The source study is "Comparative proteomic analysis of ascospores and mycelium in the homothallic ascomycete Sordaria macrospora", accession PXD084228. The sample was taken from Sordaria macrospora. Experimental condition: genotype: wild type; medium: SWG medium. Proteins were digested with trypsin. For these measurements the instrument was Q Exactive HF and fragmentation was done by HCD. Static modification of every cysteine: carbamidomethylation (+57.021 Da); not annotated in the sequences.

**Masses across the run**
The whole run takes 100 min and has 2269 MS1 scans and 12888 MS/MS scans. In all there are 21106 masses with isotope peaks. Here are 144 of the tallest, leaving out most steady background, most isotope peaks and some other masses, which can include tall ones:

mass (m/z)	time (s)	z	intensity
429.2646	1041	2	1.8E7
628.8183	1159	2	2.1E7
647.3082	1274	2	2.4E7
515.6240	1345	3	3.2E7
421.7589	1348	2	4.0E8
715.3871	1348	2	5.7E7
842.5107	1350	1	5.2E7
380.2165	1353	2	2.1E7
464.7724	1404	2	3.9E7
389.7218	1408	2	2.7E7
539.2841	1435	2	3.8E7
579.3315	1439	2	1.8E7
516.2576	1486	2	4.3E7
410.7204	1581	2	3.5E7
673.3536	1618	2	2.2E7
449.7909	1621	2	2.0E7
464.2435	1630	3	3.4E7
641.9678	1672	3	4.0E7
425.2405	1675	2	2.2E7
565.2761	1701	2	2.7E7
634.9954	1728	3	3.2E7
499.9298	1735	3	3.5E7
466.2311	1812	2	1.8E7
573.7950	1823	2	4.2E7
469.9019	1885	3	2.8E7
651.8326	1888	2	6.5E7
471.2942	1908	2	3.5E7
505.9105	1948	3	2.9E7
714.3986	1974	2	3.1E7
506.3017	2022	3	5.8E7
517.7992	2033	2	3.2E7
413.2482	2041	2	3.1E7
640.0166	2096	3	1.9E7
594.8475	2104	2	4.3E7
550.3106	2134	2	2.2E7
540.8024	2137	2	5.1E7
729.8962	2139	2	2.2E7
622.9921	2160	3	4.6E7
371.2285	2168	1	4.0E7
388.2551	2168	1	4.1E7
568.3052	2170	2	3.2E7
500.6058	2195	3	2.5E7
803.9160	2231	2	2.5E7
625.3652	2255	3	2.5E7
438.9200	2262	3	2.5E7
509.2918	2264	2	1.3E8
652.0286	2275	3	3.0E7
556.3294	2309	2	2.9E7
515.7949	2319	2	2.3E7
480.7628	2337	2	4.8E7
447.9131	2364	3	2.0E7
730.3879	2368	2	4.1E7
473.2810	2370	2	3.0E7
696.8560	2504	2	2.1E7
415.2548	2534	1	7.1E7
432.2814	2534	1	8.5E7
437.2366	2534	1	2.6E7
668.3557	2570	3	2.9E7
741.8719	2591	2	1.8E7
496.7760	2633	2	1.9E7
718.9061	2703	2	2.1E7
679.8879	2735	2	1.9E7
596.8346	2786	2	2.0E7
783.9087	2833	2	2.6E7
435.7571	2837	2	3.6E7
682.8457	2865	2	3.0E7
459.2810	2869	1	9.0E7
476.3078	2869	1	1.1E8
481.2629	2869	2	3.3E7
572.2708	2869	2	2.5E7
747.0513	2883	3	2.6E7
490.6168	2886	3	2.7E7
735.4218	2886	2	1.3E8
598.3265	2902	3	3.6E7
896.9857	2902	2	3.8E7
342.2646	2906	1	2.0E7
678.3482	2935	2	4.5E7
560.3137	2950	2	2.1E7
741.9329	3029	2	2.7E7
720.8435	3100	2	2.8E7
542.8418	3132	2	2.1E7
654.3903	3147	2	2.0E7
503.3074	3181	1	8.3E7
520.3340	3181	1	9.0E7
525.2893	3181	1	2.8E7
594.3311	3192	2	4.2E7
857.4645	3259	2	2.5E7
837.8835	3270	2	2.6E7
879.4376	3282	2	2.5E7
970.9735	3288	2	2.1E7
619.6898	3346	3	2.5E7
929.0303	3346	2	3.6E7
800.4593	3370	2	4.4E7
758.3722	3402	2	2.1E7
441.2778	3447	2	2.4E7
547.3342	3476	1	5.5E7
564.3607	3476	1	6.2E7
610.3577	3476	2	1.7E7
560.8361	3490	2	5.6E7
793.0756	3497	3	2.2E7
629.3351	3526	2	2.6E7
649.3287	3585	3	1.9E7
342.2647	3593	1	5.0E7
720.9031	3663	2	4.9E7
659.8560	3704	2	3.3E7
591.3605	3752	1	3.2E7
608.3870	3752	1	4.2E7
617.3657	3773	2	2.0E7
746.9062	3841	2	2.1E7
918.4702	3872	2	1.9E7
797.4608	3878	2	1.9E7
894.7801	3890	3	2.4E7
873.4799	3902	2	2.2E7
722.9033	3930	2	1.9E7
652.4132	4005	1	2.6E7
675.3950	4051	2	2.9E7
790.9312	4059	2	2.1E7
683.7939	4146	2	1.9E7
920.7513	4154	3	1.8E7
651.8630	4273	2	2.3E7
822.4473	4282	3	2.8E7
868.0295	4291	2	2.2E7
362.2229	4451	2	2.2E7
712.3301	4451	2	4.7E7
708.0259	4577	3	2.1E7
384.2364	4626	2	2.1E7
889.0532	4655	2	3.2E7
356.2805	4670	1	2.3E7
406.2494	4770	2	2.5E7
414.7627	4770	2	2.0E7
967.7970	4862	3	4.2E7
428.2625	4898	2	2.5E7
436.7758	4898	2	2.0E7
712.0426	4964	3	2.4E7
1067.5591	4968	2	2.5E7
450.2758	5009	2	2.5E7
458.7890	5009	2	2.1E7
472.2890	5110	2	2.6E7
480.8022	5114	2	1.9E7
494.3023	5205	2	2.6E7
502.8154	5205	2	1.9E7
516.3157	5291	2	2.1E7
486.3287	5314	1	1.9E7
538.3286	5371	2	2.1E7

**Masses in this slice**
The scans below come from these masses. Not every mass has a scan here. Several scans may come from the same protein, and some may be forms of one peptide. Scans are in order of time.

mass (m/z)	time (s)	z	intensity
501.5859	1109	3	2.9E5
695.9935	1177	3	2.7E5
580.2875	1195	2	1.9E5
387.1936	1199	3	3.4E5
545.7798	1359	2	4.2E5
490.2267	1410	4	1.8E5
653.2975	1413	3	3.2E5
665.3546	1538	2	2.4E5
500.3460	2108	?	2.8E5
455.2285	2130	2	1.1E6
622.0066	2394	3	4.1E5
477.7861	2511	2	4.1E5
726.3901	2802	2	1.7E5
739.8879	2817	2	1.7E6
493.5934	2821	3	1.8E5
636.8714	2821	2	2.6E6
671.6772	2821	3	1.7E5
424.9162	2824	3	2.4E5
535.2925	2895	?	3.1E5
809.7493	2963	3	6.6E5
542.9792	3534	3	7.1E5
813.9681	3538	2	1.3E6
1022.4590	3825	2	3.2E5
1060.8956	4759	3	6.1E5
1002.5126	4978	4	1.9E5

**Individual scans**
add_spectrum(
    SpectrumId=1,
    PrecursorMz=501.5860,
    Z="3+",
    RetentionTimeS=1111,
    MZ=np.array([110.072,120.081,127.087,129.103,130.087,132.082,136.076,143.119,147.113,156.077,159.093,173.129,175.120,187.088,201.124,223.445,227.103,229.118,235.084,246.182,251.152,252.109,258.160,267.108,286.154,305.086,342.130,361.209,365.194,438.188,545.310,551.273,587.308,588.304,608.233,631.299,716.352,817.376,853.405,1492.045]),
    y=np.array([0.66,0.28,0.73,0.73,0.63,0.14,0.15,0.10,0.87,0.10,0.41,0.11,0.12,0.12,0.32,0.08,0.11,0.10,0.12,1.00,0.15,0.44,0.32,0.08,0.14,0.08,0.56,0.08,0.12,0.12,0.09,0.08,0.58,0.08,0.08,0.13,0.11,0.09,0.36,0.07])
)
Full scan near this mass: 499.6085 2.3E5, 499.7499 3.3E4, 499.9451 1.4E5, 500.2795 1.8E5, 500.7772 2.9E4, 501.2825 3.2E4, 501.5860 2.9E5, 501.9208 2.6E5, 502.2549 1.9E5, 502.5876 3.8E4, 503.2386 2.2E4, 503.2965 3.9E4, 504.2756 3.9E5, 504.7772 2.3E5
Proposed peptides:
- VWNHLHEPEDVK 99%
Matched peaks:
Imm-H	110.072
y1-18	129.103
y1-17	130.087
y1	147.113
Imm-W	159.093
internal-EP	227.103
y2	246.182
internal-HL	251.152
internal-NH	252.109
a2	258.160
internal-HE	267.108
b2	286.154
internal-PED	342.130
y3	361.209
internal-NHL	365.194
internal-WNH	438.188
internal-WNHL	551.273
y5	587.308
y6	716.352
y7	853.405

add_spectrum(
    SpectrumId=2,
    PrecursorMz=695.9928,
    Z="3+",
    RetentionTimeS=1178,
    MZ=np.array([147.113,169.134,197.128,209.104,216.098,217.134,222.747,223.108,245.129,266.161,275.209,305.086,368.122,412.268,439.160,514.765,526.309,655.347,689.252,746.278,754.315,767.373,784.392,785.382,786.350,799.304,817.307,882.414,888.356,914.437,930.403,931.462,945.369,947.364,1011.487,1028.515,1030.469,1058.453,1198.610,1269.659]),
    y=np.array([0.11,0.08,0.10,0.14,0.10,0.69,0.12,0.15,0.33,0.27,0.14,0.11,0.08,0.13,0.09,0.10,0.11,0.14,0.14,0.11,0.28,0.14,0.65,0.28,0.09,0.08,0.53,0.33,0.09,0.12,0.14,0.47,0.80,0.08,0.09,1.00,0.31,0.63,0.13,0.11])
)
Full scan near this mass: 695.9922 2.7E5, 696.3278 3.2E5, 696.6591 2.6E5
Proposed peptides:
- GASYDDHAAGLPFEENHKK 99%
Matched peaks:
y1	147.113
internal-HA	209.104
b3	216.098
internal-PF-28	217.134
internal-PF	245.129
internal-HK	266.161
y2	275.209
internal-DDH	368.122
y3	412.268
internal-DDHA	439.160
y8^2+	514.765
y4	526.309
y5	655.347
b7	746.278
internal-PFEENH	754.315
y6-17	767.373
y6	784.392
b8-18	799.304
b8	817.307
b9	888.356
y7-17	914.437
y7	931.462
b10	945.369
y8-17	1011.487
y8	1028.515
b11	1058.453
y10	1198.610
y11	1269.659

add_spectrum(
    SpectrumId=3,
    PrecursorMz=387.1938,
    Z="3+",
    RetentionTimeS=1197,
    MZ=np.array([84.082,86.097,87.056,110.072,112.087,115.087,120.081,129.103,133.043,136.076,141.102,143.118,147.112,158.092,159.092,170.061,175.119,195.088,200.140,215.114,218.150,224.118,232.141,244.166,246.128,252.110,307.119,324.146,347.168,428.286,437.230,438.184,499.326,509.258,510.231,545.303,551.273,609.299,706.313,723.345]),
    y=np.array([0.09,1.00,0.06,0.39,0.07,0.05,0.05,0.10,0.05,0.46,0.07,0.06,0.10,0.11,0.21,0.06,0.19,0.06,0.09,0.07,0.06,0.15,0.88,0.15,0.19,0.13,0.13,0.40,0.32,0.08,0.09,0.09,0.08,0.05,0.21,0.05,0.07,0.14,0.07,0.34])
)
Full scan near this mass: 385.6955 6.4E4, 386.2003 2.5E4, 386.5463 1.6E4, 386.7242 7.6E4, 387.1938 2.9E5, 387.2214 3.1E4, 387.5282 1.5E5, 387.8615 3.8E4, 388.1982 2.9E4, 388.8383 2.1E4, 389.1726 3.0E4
Proposed peptides:
- IWHNVYDGR 99%
Matched peaks:
Imm-L/I	86.097
Imm-N	87.056
Imm-H	110.072
Imm-R-17	112.087
Imm-Y	136.076
y1-17	158.092
Imm-W	159.092
y1	175.119
y2-17	215.114
y2	232.141
internal-HN	252.110
internal-WH	324.146
y3	347.168
b3	437.230
y4	510.231
b4	551.273
y5	609.299
y6-17	706.313
y6	723.345

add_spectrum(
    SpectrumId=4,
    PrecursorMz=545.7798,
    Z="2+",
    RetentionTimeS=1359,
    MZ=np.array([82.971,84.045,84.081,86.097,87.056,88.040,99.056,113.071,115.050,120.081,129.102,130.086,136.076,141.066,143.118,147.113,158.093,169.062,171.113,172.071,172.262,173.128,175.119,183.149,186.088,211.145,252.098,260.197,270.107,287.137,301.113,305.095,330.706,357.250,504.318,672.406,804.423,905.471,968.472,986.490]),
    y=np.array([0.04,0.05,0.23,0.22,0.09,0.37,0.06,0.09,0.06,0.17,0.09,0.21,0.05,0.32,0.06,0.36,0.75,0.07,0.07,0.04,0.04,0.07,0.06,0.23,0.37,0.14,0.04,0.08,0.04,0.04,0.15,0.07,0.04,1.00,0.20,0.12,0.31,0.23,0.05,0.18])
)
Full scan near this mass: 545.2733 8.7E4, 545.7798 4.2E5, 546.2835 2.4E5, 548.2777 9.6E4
Proposed peptides:
- NATGNEFPIK 99%
Matched peaks:
Imm-E-18	84.045
Imm-K-17	84.081
Imm-L/I	86.097
a1	87.056
Imm-F	120.081
y1-18	129.102
y1-17	130.086
y1	147.113
a2	158.093
b2-17	169.062
internal-GN	172.071
internal-PI-28	183.149
b2	186.088
internal-PI	211.145
y2	260.197
b3-17	270.107
b3	287.137
internal-GNE	301.113
y3	357.250
y4	504.318
y7	804.423
y8	905.471

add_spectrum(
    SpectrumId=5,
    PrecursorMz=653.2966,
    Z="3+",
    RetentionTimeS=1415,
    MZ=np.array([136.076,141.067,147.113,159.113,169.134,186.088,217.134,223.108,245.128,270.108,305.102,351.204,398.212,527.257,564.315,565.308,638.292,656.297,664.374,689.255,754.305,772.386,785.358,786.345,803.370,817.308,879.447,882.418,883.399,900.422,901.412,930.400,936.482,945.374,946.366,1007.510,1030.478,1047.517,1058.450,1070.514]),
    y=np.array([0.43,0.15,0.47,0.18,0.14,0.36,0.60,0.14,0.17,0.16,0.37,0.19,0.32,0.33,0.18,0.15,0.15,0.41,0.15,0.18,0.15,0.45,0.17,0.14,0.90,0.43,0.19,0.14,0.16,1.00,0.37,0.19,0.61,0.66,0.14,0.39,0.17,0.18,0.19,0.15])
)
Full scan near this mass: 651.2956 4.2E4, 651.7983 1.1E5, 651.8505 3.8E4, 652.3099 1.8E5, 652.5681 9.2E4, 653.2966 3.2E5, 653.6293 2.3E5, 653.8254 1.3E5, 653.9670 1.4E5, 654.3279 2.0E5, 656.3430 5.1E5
Compared with scan 2, this peptide measures about 128.09 Da lighter. The peaks in common include scan 2's b8, b10, b11 and y1. Moved by the same mass: that scan's y4 to 398.212 (y3 here), y5 to 527.257 (y4 here), y6 to 656.297 (y5 here), y7 to 803.370 (y6 here), y8 to 900.422 (y7 here).
Proposed peptides:
- GASYDDHAAGLPFEENHK 99%
Matched peaks:
Imm-Y	136.076
y1	147.113
internal-PF-28	217.134
internal-PF	245.128
y3	398.212
y4	527.257
y5-18	638.292
y5	656.297
y6-18	785.358
y6-17	786.345
y6	803.370
b8	817.308
y7-18	882.418
y7-17	883.399
y7	900.422
b10	945.374
b11	1058.450
y9	1070.514
Likely also present: GGANAGSQVVDGFK (2+, m/z 653.82): b3 186.088, y3 351.204, y9 936.482, y10 1007.510

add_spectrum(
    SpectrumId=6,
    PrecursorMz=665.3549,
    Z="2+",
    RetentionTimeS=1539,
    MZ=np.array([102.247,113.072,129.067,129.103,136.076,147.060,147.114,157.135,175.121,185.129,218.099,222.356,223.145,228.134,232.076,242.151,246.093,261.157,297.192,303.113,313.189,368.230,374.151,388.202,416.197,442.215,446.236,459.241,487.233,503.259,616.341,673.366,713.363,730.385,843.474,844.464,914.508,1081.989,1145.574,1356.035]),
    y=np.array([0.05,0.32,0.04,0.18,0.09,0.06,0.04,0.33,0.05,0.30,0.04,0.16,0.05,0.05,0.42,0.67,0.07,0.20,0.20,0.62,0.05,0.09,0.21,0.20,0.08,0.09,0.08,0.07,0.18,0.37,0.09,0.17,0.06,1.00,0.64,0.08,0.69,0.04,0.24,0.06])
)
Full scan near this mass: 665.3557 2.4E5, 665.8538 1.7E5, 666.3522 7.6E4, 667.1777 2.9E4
Proposed peptides: no confident match

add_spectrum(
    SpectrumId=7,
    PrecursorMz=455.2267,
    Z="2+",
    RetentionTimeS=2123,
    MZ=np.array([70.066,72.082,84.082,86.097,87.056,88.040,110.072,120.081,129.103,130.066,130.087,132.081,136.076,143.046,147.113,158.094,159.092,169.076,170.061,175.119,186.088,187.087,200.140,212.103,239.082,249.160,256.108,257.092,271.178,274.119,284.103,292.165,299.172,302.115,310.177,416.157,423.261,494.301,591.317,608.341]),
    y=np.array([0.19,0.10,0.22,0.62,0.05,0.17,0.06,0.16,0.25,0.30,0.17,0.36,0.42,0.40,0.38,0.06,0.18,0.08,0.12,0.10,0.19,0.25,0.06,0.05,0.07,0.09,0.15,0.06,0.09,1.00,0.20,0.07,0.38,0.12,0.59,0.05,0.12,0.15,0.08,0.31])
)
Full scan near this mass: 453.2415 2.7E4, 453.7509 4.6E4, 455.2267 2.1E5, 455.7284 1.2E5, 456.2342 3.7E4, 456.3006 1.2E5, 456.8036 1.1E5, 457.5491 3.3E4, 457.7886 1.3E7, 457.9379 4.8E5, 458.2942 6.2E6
Proposed peptides:
- DWNALYK 99%
Matched peaks:
Imm-K-17	84.082
Imm-L/I	86.097
Imm-N	87.056
a1	88.040
y1-18	129.103
y1-17	130.087
Imm-Y	136.076
y1	147.113
internal-NA-28	158.094
Imm-W	159.092
internal-NA	186.088
a2	274.119
b2-18	284.103
y2-18	292.165
internal-NAL	299.172
b2	302.115
y2	310.177
b3	416.157
y3	423.261
y4	494.301
y5-17	591.317
y5	608.341

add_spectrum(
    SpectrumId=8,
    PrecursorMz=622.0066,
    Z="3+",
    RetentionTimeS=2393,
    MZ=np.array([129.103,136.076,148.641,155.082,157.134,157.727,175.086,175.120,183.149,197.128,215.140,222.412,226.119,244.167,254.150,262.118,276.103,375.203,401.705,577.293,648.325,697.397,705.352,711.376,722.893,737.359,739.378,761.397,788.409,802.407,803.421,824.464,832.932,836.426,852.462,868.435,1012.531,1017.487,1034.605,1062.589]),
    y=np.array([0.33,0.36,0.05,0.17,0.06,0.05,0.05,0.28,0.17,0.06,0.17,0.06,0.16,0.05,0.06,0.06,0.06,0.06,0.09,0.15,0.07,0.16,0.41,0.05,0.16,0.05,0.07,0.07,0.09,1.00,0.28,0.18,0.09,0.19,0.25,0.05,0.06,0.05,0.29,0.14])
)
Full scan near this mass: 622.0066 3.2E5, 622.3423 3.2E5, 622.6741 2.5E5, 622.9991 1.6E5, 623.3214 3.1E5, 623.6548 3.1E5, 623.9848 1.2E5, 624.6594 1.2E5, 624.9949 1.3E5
Proposed peptides: no peptide assigned

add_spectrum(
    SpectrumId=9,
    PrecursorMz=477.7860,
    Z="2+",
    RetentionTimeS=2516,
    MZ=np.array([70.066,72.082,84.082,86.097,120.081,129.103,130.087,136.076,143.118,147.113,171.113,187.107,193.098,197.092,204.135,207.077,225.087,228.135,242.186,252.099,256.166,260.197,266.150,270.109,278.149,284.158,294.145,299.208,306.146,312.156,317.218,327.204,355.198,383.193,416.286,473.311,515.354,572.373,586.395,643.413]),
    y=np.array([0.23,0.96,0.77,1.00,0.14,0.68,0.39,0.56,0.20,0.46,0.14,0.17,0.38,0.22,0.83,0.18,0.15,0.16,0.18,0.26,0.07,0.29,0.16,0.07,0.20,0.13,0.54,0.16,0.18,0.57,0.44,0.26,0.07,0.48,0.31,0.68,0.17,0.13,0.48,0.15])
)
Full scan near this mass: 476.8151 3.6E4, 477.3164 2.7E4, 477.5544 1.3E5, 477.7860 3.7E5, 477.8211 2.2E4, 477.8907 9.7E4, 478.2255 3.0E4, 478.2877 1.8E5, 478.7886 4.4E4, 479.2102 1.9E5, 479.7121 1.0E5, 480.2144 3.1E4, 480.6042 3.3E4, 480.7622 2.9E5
Proposed peptides:
- TPSPGK[Formyl]LVK 60%
- [Formyl]-TPSPGKLVK 25%
Positional isomers that this scan does not fully resolve.
Matched peaks for the leading candidate:
Imm-P	70.066
Imm-V	72.082
Imm-K-17	84.082
Imm-L/I	86.097
y1-18	129.103
y1-17	130.087
y1	147.113
a2	171.113
internal-GK[Formyl]L	327.204
b7^2+	355.198
b4	383.193
y4	515.354
y5	572.373

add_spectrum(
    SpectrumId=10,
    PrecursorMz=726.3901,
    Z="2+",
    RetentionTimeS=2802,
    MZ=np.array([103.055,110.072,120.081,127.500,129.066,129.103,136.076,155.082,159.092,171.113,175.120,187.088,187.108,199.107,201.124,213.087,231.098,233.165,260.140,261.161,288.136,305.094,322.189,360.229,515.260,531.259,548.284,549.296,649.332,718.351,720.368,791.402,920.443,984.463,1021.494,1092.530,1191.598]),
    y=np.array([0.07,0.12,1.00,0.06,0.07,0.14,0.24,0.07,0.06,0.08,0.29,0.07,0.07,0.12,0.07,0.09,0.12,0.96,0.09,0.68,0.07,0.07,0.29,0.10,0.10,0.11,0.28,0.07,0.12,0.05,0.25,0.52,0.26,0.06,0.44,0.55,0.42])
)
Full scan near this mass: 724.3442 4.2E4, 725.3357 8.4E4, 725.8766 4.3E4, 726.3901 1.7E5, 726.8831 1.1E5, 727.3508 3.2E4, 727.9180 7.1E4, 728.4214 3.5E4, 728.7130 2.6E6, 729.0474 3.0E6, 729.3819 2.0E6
Proposed peptides:
- FIVATEAATPEFR 90%
Matched peaks:
Imm-F	120.081
internal-VA	171.113
y1	175.120
internal-TP	199.107
internal-TE-18	213.087
internal-TE	231.098
a2	233.165
b2	261.161
y2	322.189
b3	360.229
y4-17	531.259
y4	548.284
y5	649.332
y6	720.368
y7	791.402
y8	920.443
y9	1021.494
y10	1092.530
y11	1191.598

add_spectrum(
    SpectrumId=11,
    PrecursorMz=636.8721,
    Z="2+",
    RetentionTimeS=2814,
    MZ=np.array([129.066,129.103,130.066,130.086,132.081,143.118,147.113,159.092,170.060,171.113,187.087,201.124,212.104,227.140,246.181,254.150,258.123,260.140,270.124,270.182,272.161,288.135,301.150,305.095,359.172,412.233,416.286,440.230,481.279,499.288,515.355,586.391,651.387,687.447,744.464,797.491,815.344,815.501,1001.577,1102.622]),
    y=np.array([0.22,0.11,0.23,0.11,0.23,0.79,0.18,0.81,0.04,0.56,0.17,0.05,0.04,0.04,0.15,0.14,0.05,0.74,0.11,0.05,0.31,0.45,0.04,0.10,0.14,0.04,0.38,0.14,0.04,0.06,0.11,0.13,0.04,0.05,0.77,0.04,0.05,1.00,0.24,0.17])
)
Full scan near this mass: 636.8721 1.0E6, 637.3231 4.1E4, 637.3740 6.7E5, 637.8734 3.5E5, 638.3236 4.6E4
Proposed peptides:
- AVTWAGTAVGLVK 99%
Matched peaks:
internal-AG	129.066
y1-18	129.103
y1-17	130.086
a2	143.118
y1	147.113
Imm-W	159.092
b2	171.113
internal-VT	201.124
y2	246.181
b3-18	254.150
internal-WA	258.123
internal-TW-28	260.140
internal-TW-18	270.124
internal-VGL	270.182
b3	272.161
internal-TW	288.135
internal-AGTA	301.150
internal-TWA	359.172
y4	416.286
b4-18	440.230
y5	515.355
y6	586.391
y7	687.447
y8	744.464
y9-18	797.491
y9	815.501
y10	1001.577
y11	1102.622

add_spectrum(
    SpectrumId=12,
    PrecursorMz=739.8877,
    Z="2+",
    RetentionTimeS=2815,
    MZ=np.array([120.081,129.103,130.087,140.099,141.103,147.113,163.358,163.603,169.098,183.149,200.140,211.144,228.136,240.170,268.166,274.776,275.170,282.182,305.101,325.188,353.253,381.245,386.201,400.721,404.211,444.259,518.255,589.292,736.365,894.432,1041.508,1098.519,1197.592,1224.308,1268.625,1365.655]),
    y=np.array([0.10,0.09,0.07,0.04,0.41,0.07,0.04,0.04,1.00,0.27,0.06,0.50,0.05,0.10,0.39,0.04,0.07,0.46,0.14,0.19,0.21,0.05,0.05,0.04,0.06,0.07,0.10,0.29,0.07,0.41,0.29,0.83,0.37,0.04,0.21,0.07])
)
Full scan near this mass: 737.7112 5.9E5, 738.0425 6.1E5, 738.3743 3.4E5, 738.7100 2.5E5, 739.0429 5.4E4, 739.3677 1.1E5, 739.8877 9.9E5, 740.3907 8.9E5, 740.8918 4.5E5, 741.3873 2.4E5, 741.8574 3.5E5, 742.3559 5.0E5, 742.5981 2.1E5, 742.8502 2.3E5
Proposed peptides:
- IPAVGFGTFANEGAK 99%
Matched peaks:
Imm-F	120.081
y1-18	129.103
y1-17	130.087
internal-PA-28	141.103
y1	147.113
internal-PA	169.098
a2	183.149
y2-18	200.140
b2	211.144
internal-PAV	268.166
y3	275.170
b3	282.182
internal-PAVG	325.188
a4	353.253
b4	381.245
y4-18	386.201
y4	404.211
y5	518.255
y6	589.292
y7	736.365
y9	894.432
y10	1041.508
y11	1098.519
y12	1197.592
y13	1268.625
y14	1365.655

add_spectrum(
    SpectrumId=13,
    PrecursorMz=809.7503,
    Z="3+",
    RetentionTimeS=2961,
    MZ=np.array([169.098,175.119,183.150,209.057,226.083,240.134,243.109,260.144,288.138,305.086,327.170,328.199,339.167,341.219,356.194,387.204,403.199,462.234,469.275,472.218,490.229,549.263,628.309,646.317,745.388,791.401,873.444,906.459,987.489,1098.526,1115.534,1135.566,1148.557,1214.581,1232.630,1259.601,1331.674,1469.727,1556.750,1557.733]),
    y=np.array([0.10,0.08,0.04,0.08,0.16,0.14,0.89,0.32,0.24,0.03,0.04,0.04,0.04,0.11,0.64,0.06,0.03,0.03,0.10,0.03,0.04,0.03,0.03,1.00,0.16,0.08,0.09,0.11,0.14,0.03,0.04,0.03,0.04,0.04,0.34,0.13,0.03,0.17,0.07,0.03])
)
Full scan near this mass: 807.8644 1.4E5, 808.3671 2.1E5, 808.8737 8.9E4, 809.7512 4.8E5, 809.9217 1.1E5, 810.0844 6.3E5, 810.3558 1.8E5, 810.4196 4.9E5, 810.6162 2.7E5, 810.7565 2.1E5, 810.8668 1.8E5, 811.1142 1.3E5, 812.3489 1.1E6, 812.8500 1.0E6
Proposed peptides:
- NQIIPAAYSPLGSQNQVPSTGER 99%
Matched peaks:
internal-PA	169.098
y1	175.119
b2-17	226.083
internal-PAA	240.134
b2	243.109
a3	328.199
b3-17	339.167
b3	356.194
internal-PAAY	403.199
y4	462.234
b4	469.275
internal-PAAYS	490.229
y5	549.263
y6-18	628.309
y6	646.317
y7	745.388
y8	873.444
y9	987.489
y10-17	1098.526
y12	1259.601
y14	1469.727

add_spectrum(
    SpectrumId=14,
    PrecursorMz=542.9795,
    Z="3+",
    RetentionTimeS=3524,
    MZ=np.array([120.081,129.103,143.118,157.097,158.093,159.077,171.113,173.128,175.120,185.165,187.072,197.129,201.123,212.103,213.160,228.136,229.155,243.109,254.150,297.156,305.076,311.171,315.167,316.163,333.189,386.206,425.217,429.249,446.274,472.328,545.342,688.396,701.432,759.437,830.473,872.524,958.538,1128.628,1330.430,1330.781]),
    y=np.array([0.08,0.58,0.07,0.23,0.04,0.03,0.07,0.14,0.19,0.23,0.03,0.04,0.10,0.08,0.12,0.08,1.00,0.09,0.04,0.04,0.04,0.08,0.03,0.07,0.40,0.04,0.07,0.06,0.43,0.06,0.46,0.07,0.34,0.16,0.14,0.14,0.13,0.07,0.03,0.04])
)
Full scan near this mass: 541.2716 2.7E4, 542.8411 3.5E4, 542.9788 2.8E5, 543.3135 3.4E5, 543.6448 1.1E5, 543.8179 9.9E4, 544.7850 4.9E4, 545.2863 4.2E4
Proposed peptides:
- GVASALGLGAEGVVLGTR 99%
Matched peaks:
a2	129.103
internal-VA-28	143.118
b2	157.097
y1-17	158.093
internal-AS	159.077
internal-VA	171.113
y1	175.120
internal-VL-28	185.165
internal-EG	187.072
internal-VL	213.160
b3	228.136
b4-18	297.156
b4	315.167
y3-17	316.163
y3	333.189
b5	386.206
y4-17	429.249
y4	446.274
y5	545.342
y7	701.432
y8	830.473
y10	958.538

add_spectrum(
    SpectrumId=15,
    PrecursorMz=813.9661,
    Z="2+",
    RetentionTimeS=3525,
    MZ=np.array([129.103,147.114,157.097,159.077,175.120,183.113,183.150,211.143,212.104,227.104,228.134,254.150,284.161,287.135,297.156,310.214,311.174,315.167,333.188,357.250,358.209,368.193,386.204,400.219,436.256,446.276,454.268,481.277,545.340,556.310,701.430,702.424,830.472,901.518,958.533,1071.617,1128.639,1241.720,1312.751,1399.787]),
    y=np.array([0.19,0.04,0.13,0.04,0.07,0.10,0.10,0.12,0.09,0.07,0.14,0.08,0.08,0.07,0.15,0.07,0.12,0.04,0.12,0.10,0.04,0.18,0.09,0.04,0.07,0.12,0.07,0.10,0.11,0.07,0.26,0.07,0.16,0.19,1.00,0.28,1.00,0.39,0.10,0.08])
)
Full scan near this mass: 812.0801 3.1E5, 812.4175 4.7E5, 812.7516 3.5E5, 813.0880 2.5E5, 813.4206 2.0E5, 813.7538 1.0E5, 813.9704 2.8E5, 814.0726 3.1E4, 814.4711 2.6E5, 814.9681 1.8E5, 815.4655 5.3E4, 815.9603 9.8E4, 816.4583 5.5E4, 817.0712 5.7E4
Same neutral mass as scan 14, in a different charge state and at about the same time. Shared peaks include scan 14's b5, y1, y3, y4, y5, y7, y8 and y10.
Proposed peptides:
- GVASALGLGAEGVVLGTR 99%
Matched peaks:
a2	129.103
b2	157.097
internal-AS	159.077
y1	175.120
b3	228.134
b4-18	297.156
b4	315.167
y3	333.188
a5	358.209
b5-18	368.193
b5	386.204
y4	446.276
b6-18	481.277
y5	545.340
b7	556.310
y7	701.430
y8	830.472
y9	901.518
y10	958.533
y11	1071.617
y12	1128.639
y13	1241.720
y14	1312.751
y15	1399.787

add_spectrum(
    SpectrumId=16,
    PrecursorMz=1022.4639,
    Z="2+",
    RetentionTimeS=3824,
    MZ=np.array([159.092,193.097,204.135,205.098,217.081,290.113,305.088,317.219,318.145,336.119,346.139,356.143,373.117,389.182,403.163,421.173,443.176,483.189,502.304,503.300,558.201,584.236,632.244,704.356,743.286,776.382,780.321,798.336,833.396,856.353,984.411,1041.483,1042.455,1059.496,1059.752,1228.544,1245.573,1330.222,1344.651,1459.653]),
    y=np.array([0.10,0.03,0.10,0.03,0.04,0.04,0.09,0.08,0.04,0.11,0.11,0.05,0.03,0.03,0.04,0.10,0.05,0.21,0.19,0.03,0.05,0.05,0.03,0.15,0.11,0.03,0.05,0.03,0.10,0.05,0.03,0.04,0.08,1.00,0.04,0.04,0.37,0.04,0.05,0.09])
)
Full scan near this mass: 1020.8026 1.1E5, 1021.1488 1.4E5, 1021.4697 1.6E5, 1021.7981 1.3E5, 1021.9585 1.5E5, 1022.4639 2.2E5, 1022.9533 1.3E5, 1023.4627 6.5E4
Proposed peptides:
- DTFGYDVWPEESDGQLGK as its M+1 isotope 99%
Matched peaks:
Imm-W	159.092
y2	204.135
internal-FG	205.098
b2	217.081
y3	317.219
internal-GYD	336.119
b3-18	346.139
internal-PEE	356.143
b4-18	403.163
b4	421.173
internal-PEES	443.176
internal-FGYD	483.189
y5	502.304
internal-PEESD	558.201
b5	584.236
y7	704.356
b7-18	780.321
b7	798.336
y8	833.396
b8	984.411
y10-18	1041.483
y10-17	1042.455
y10	1059.496
y11-17	1228.544
y11	1245.573
y12	1344.651
y13	1459.653

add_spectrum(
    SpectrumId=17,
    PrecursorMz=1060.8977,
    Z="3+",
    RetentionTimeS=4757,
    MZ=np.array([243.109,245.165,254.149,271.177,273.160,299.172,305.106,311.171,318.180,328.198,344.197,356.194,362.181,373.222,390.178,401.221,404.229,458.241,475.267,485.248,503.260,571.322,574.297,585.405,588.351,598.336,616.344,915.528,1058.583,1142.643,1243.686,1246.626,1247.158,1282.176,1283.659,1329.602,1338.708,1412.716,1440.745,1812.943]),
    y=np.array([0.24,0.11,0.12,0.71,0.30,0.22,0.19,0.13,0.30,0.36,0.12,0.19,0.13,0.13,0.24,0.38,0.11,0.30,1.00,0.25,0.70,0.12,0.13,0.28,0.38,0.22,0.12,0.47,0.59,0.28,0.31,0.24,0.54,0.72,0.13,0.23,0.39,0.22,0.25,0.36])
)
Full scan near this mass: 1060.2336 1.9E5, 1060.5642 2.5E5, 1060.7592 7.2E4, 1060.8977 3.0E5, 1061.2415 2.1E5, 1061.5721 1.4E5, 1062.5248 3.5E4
Proposed peptides:
- AGGIGFIAGGFDFRPGSSQLTNLSNELLLAR as its M+2 isotope 90%
Matched peaks:
a4	271.177
b4	299.172
internal-IGF	318.180
a5	328.198
b5	356.194
a6	475.267
b6-18	485.248
b6	503.260
y5	585.405
a7	588.351
b7-18	598.336
b7	616.344
y8	915.528
y19^2+	1058.583
y10	1142.643
y11	1243.686
y23^2+	1246.626
y24^2+	1282.176
y25^2+	1338.708
y27^2+	1440.745

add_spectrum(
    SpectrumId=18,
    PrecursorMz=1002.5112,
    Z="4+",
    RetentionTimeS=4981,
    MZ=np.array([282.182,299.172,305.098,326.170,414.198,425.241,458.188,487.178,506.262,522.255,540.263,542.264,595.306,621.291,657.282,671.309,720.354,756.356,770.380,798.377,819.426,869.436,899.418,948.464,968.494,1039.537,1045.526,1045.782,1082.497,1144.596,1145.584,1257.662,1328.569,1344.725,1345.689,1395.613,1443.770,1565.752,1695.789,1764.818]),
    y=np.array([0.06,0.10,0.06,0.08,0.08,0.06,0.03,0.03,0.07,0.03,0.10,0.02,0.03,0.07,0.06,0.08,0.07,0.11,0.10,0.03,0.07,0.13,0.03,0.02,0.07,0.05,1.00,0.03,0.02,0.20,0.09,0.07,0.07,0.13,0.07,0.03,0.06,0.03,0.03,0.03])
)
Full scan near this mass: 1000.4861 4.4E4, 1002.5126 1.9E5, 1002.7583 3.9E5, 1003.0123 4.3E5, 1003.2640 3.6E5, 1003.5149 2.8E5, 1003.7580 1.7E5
Proposed peptides:
- AVQDGADVIVAQGIDAGGHQFAEGSGIVSLVPEVVDMVEK 90%
Matched peaks:
b3	299.172
internal-VPE	326.170
b4	414.198
internal-VPEV	425.241
y4	506.262
internal-PEVVD	540.263
b6	542.264
y5	621.291
b7	657.282
internal-PEVVDM	671.309
y6	720.354
b8	756.356
y7	819.426
b9	869.436
y8	948.464
b10	968.494
b11	1039.537
y9	1045.526
y10	1144.596
y11	1257.662
y12	1344.725
y13	1443.770

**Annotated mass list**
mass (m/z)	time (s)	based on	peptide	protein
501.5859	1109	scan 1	VWNHLHEPEDVK	NADP-dependent oxidoreductase domain-containing protein (A0A8S8ZPD0)
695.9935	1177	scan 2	GASYDDHAAGLPFEENHKK	Nitronate monooxygenase domain-containing protein (A0A8S8ZWE9)
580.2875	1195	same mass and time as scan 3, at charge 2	IWHNVYDGR	Nitronate monooxygenase domain-containing protein (A0A8S8ZWE9)
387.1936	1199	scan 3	IWHNVYDGR	Nitronate monooxygenase domain-containing protein (A0A8S8ZWE9)
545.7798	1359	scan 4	NATGNEFPIK	Uncharacterized protein (A0A8S9A2A6)
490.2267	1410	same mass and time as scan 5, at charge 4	GASYDDHAAGLPFEENHK	Nitronate monooxygenase domain-containing protein (A0A8S8ZWE9)
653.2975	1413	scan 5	GASYDDHAAGLPFEENHK	Nitronate monooxygenase domain-containing protein (A0A8S8ZWE9)
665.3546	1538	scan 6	not assigned	-
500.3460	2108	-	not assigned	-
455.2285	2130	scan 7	DWNALYK	Methyltransferase (A0A8S8ZBT3)
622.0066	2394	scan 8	not assigned	-
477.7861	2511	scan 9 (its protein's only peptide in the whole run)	TPSPGK[Formyl]LVK (site uncertain)	Biotin carboxylase (A0A8S8ZG96) (rests on one peptide)
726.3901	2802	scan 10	FIVATEAATPEFR	Nitronate monooxygenase domain-containing protein (A0A8S8ZWE9)
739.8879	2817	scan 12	IPAVGFGTFANEGAK	NADP-dependent oxidoreductase domain-containing protein (A0A8S8ZPD0)
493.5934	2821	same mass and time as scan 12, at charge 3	IPAVGFGTFANEGAK	NADP-dependent oxidoreductase domain-containing protein (A0A8S8ZPD0)
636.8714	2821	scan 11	AVTWAGTAVGLVK	Nitronate monooxygenase domain-containing protein (A0A8S8ZWE9)
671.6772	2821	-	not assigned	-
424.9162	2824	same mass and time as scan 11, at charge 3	AVTWAGTAVGLVK	Nitronate monooxygenase domain-containing protein (A0A8S8ZWE9)
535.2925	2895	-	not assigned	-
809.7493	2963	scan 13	NQIIPAAYSPLGSQNQVPSTGER	NADP-dependent oxidoreductase domain-containing protein (A0A8S8ZPD0)
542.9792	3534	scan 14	GVASALGLGAEGVVLGTR	Nitronate monooxygenase domain-containing protein (A0A8S8ZWE9)
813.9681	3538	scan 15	GVASALGLGAEGVVLGTR	Nitronate monooxygenase domain-containing protein (A0A8S8ZWE9)
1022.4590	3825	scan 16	DTFGYDVWPEESDGQLGK as its M+1 isotope	NADP-dependent oxidoreductase domain-containing protein (A0A8S8ZPD0)
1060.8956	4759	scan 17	AGGIGFIAGGFDFRPGSSQLTNLSNELLLAR as its M+2 isotope	Nitronate monooxygenase domain-containing protein (A0A8S8ZWE9)
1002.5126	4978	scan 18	AVQDGADVIVAQGIDAGGHQFAEGSGIVSLVPEVVDMVEK	Nitronate monooxygenase domain-containing protein (A0A8S8ZWE9)

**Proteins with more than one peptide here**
- Scans 1, 12, 13 and 16: 4 peptides of NADP-dependent oxidoreductase domain-containing protein (SMACR_05610, A0A8S8ZPD0). These scans cover residues 19-33, 88-99, 214-236 and 312-329 of its 331 residues.
- Scans 2, 3, 5, 10, 11, 14, 15, 17 and 18: 8 peptides of Nitronate monooxygenase domain-containing protein (SMACR_06122, A0A8S8ZWE9). These scans cover residues 53-83, 178-217, 239-269, 297-305, 309-327 and 340-352 of its 380 residues.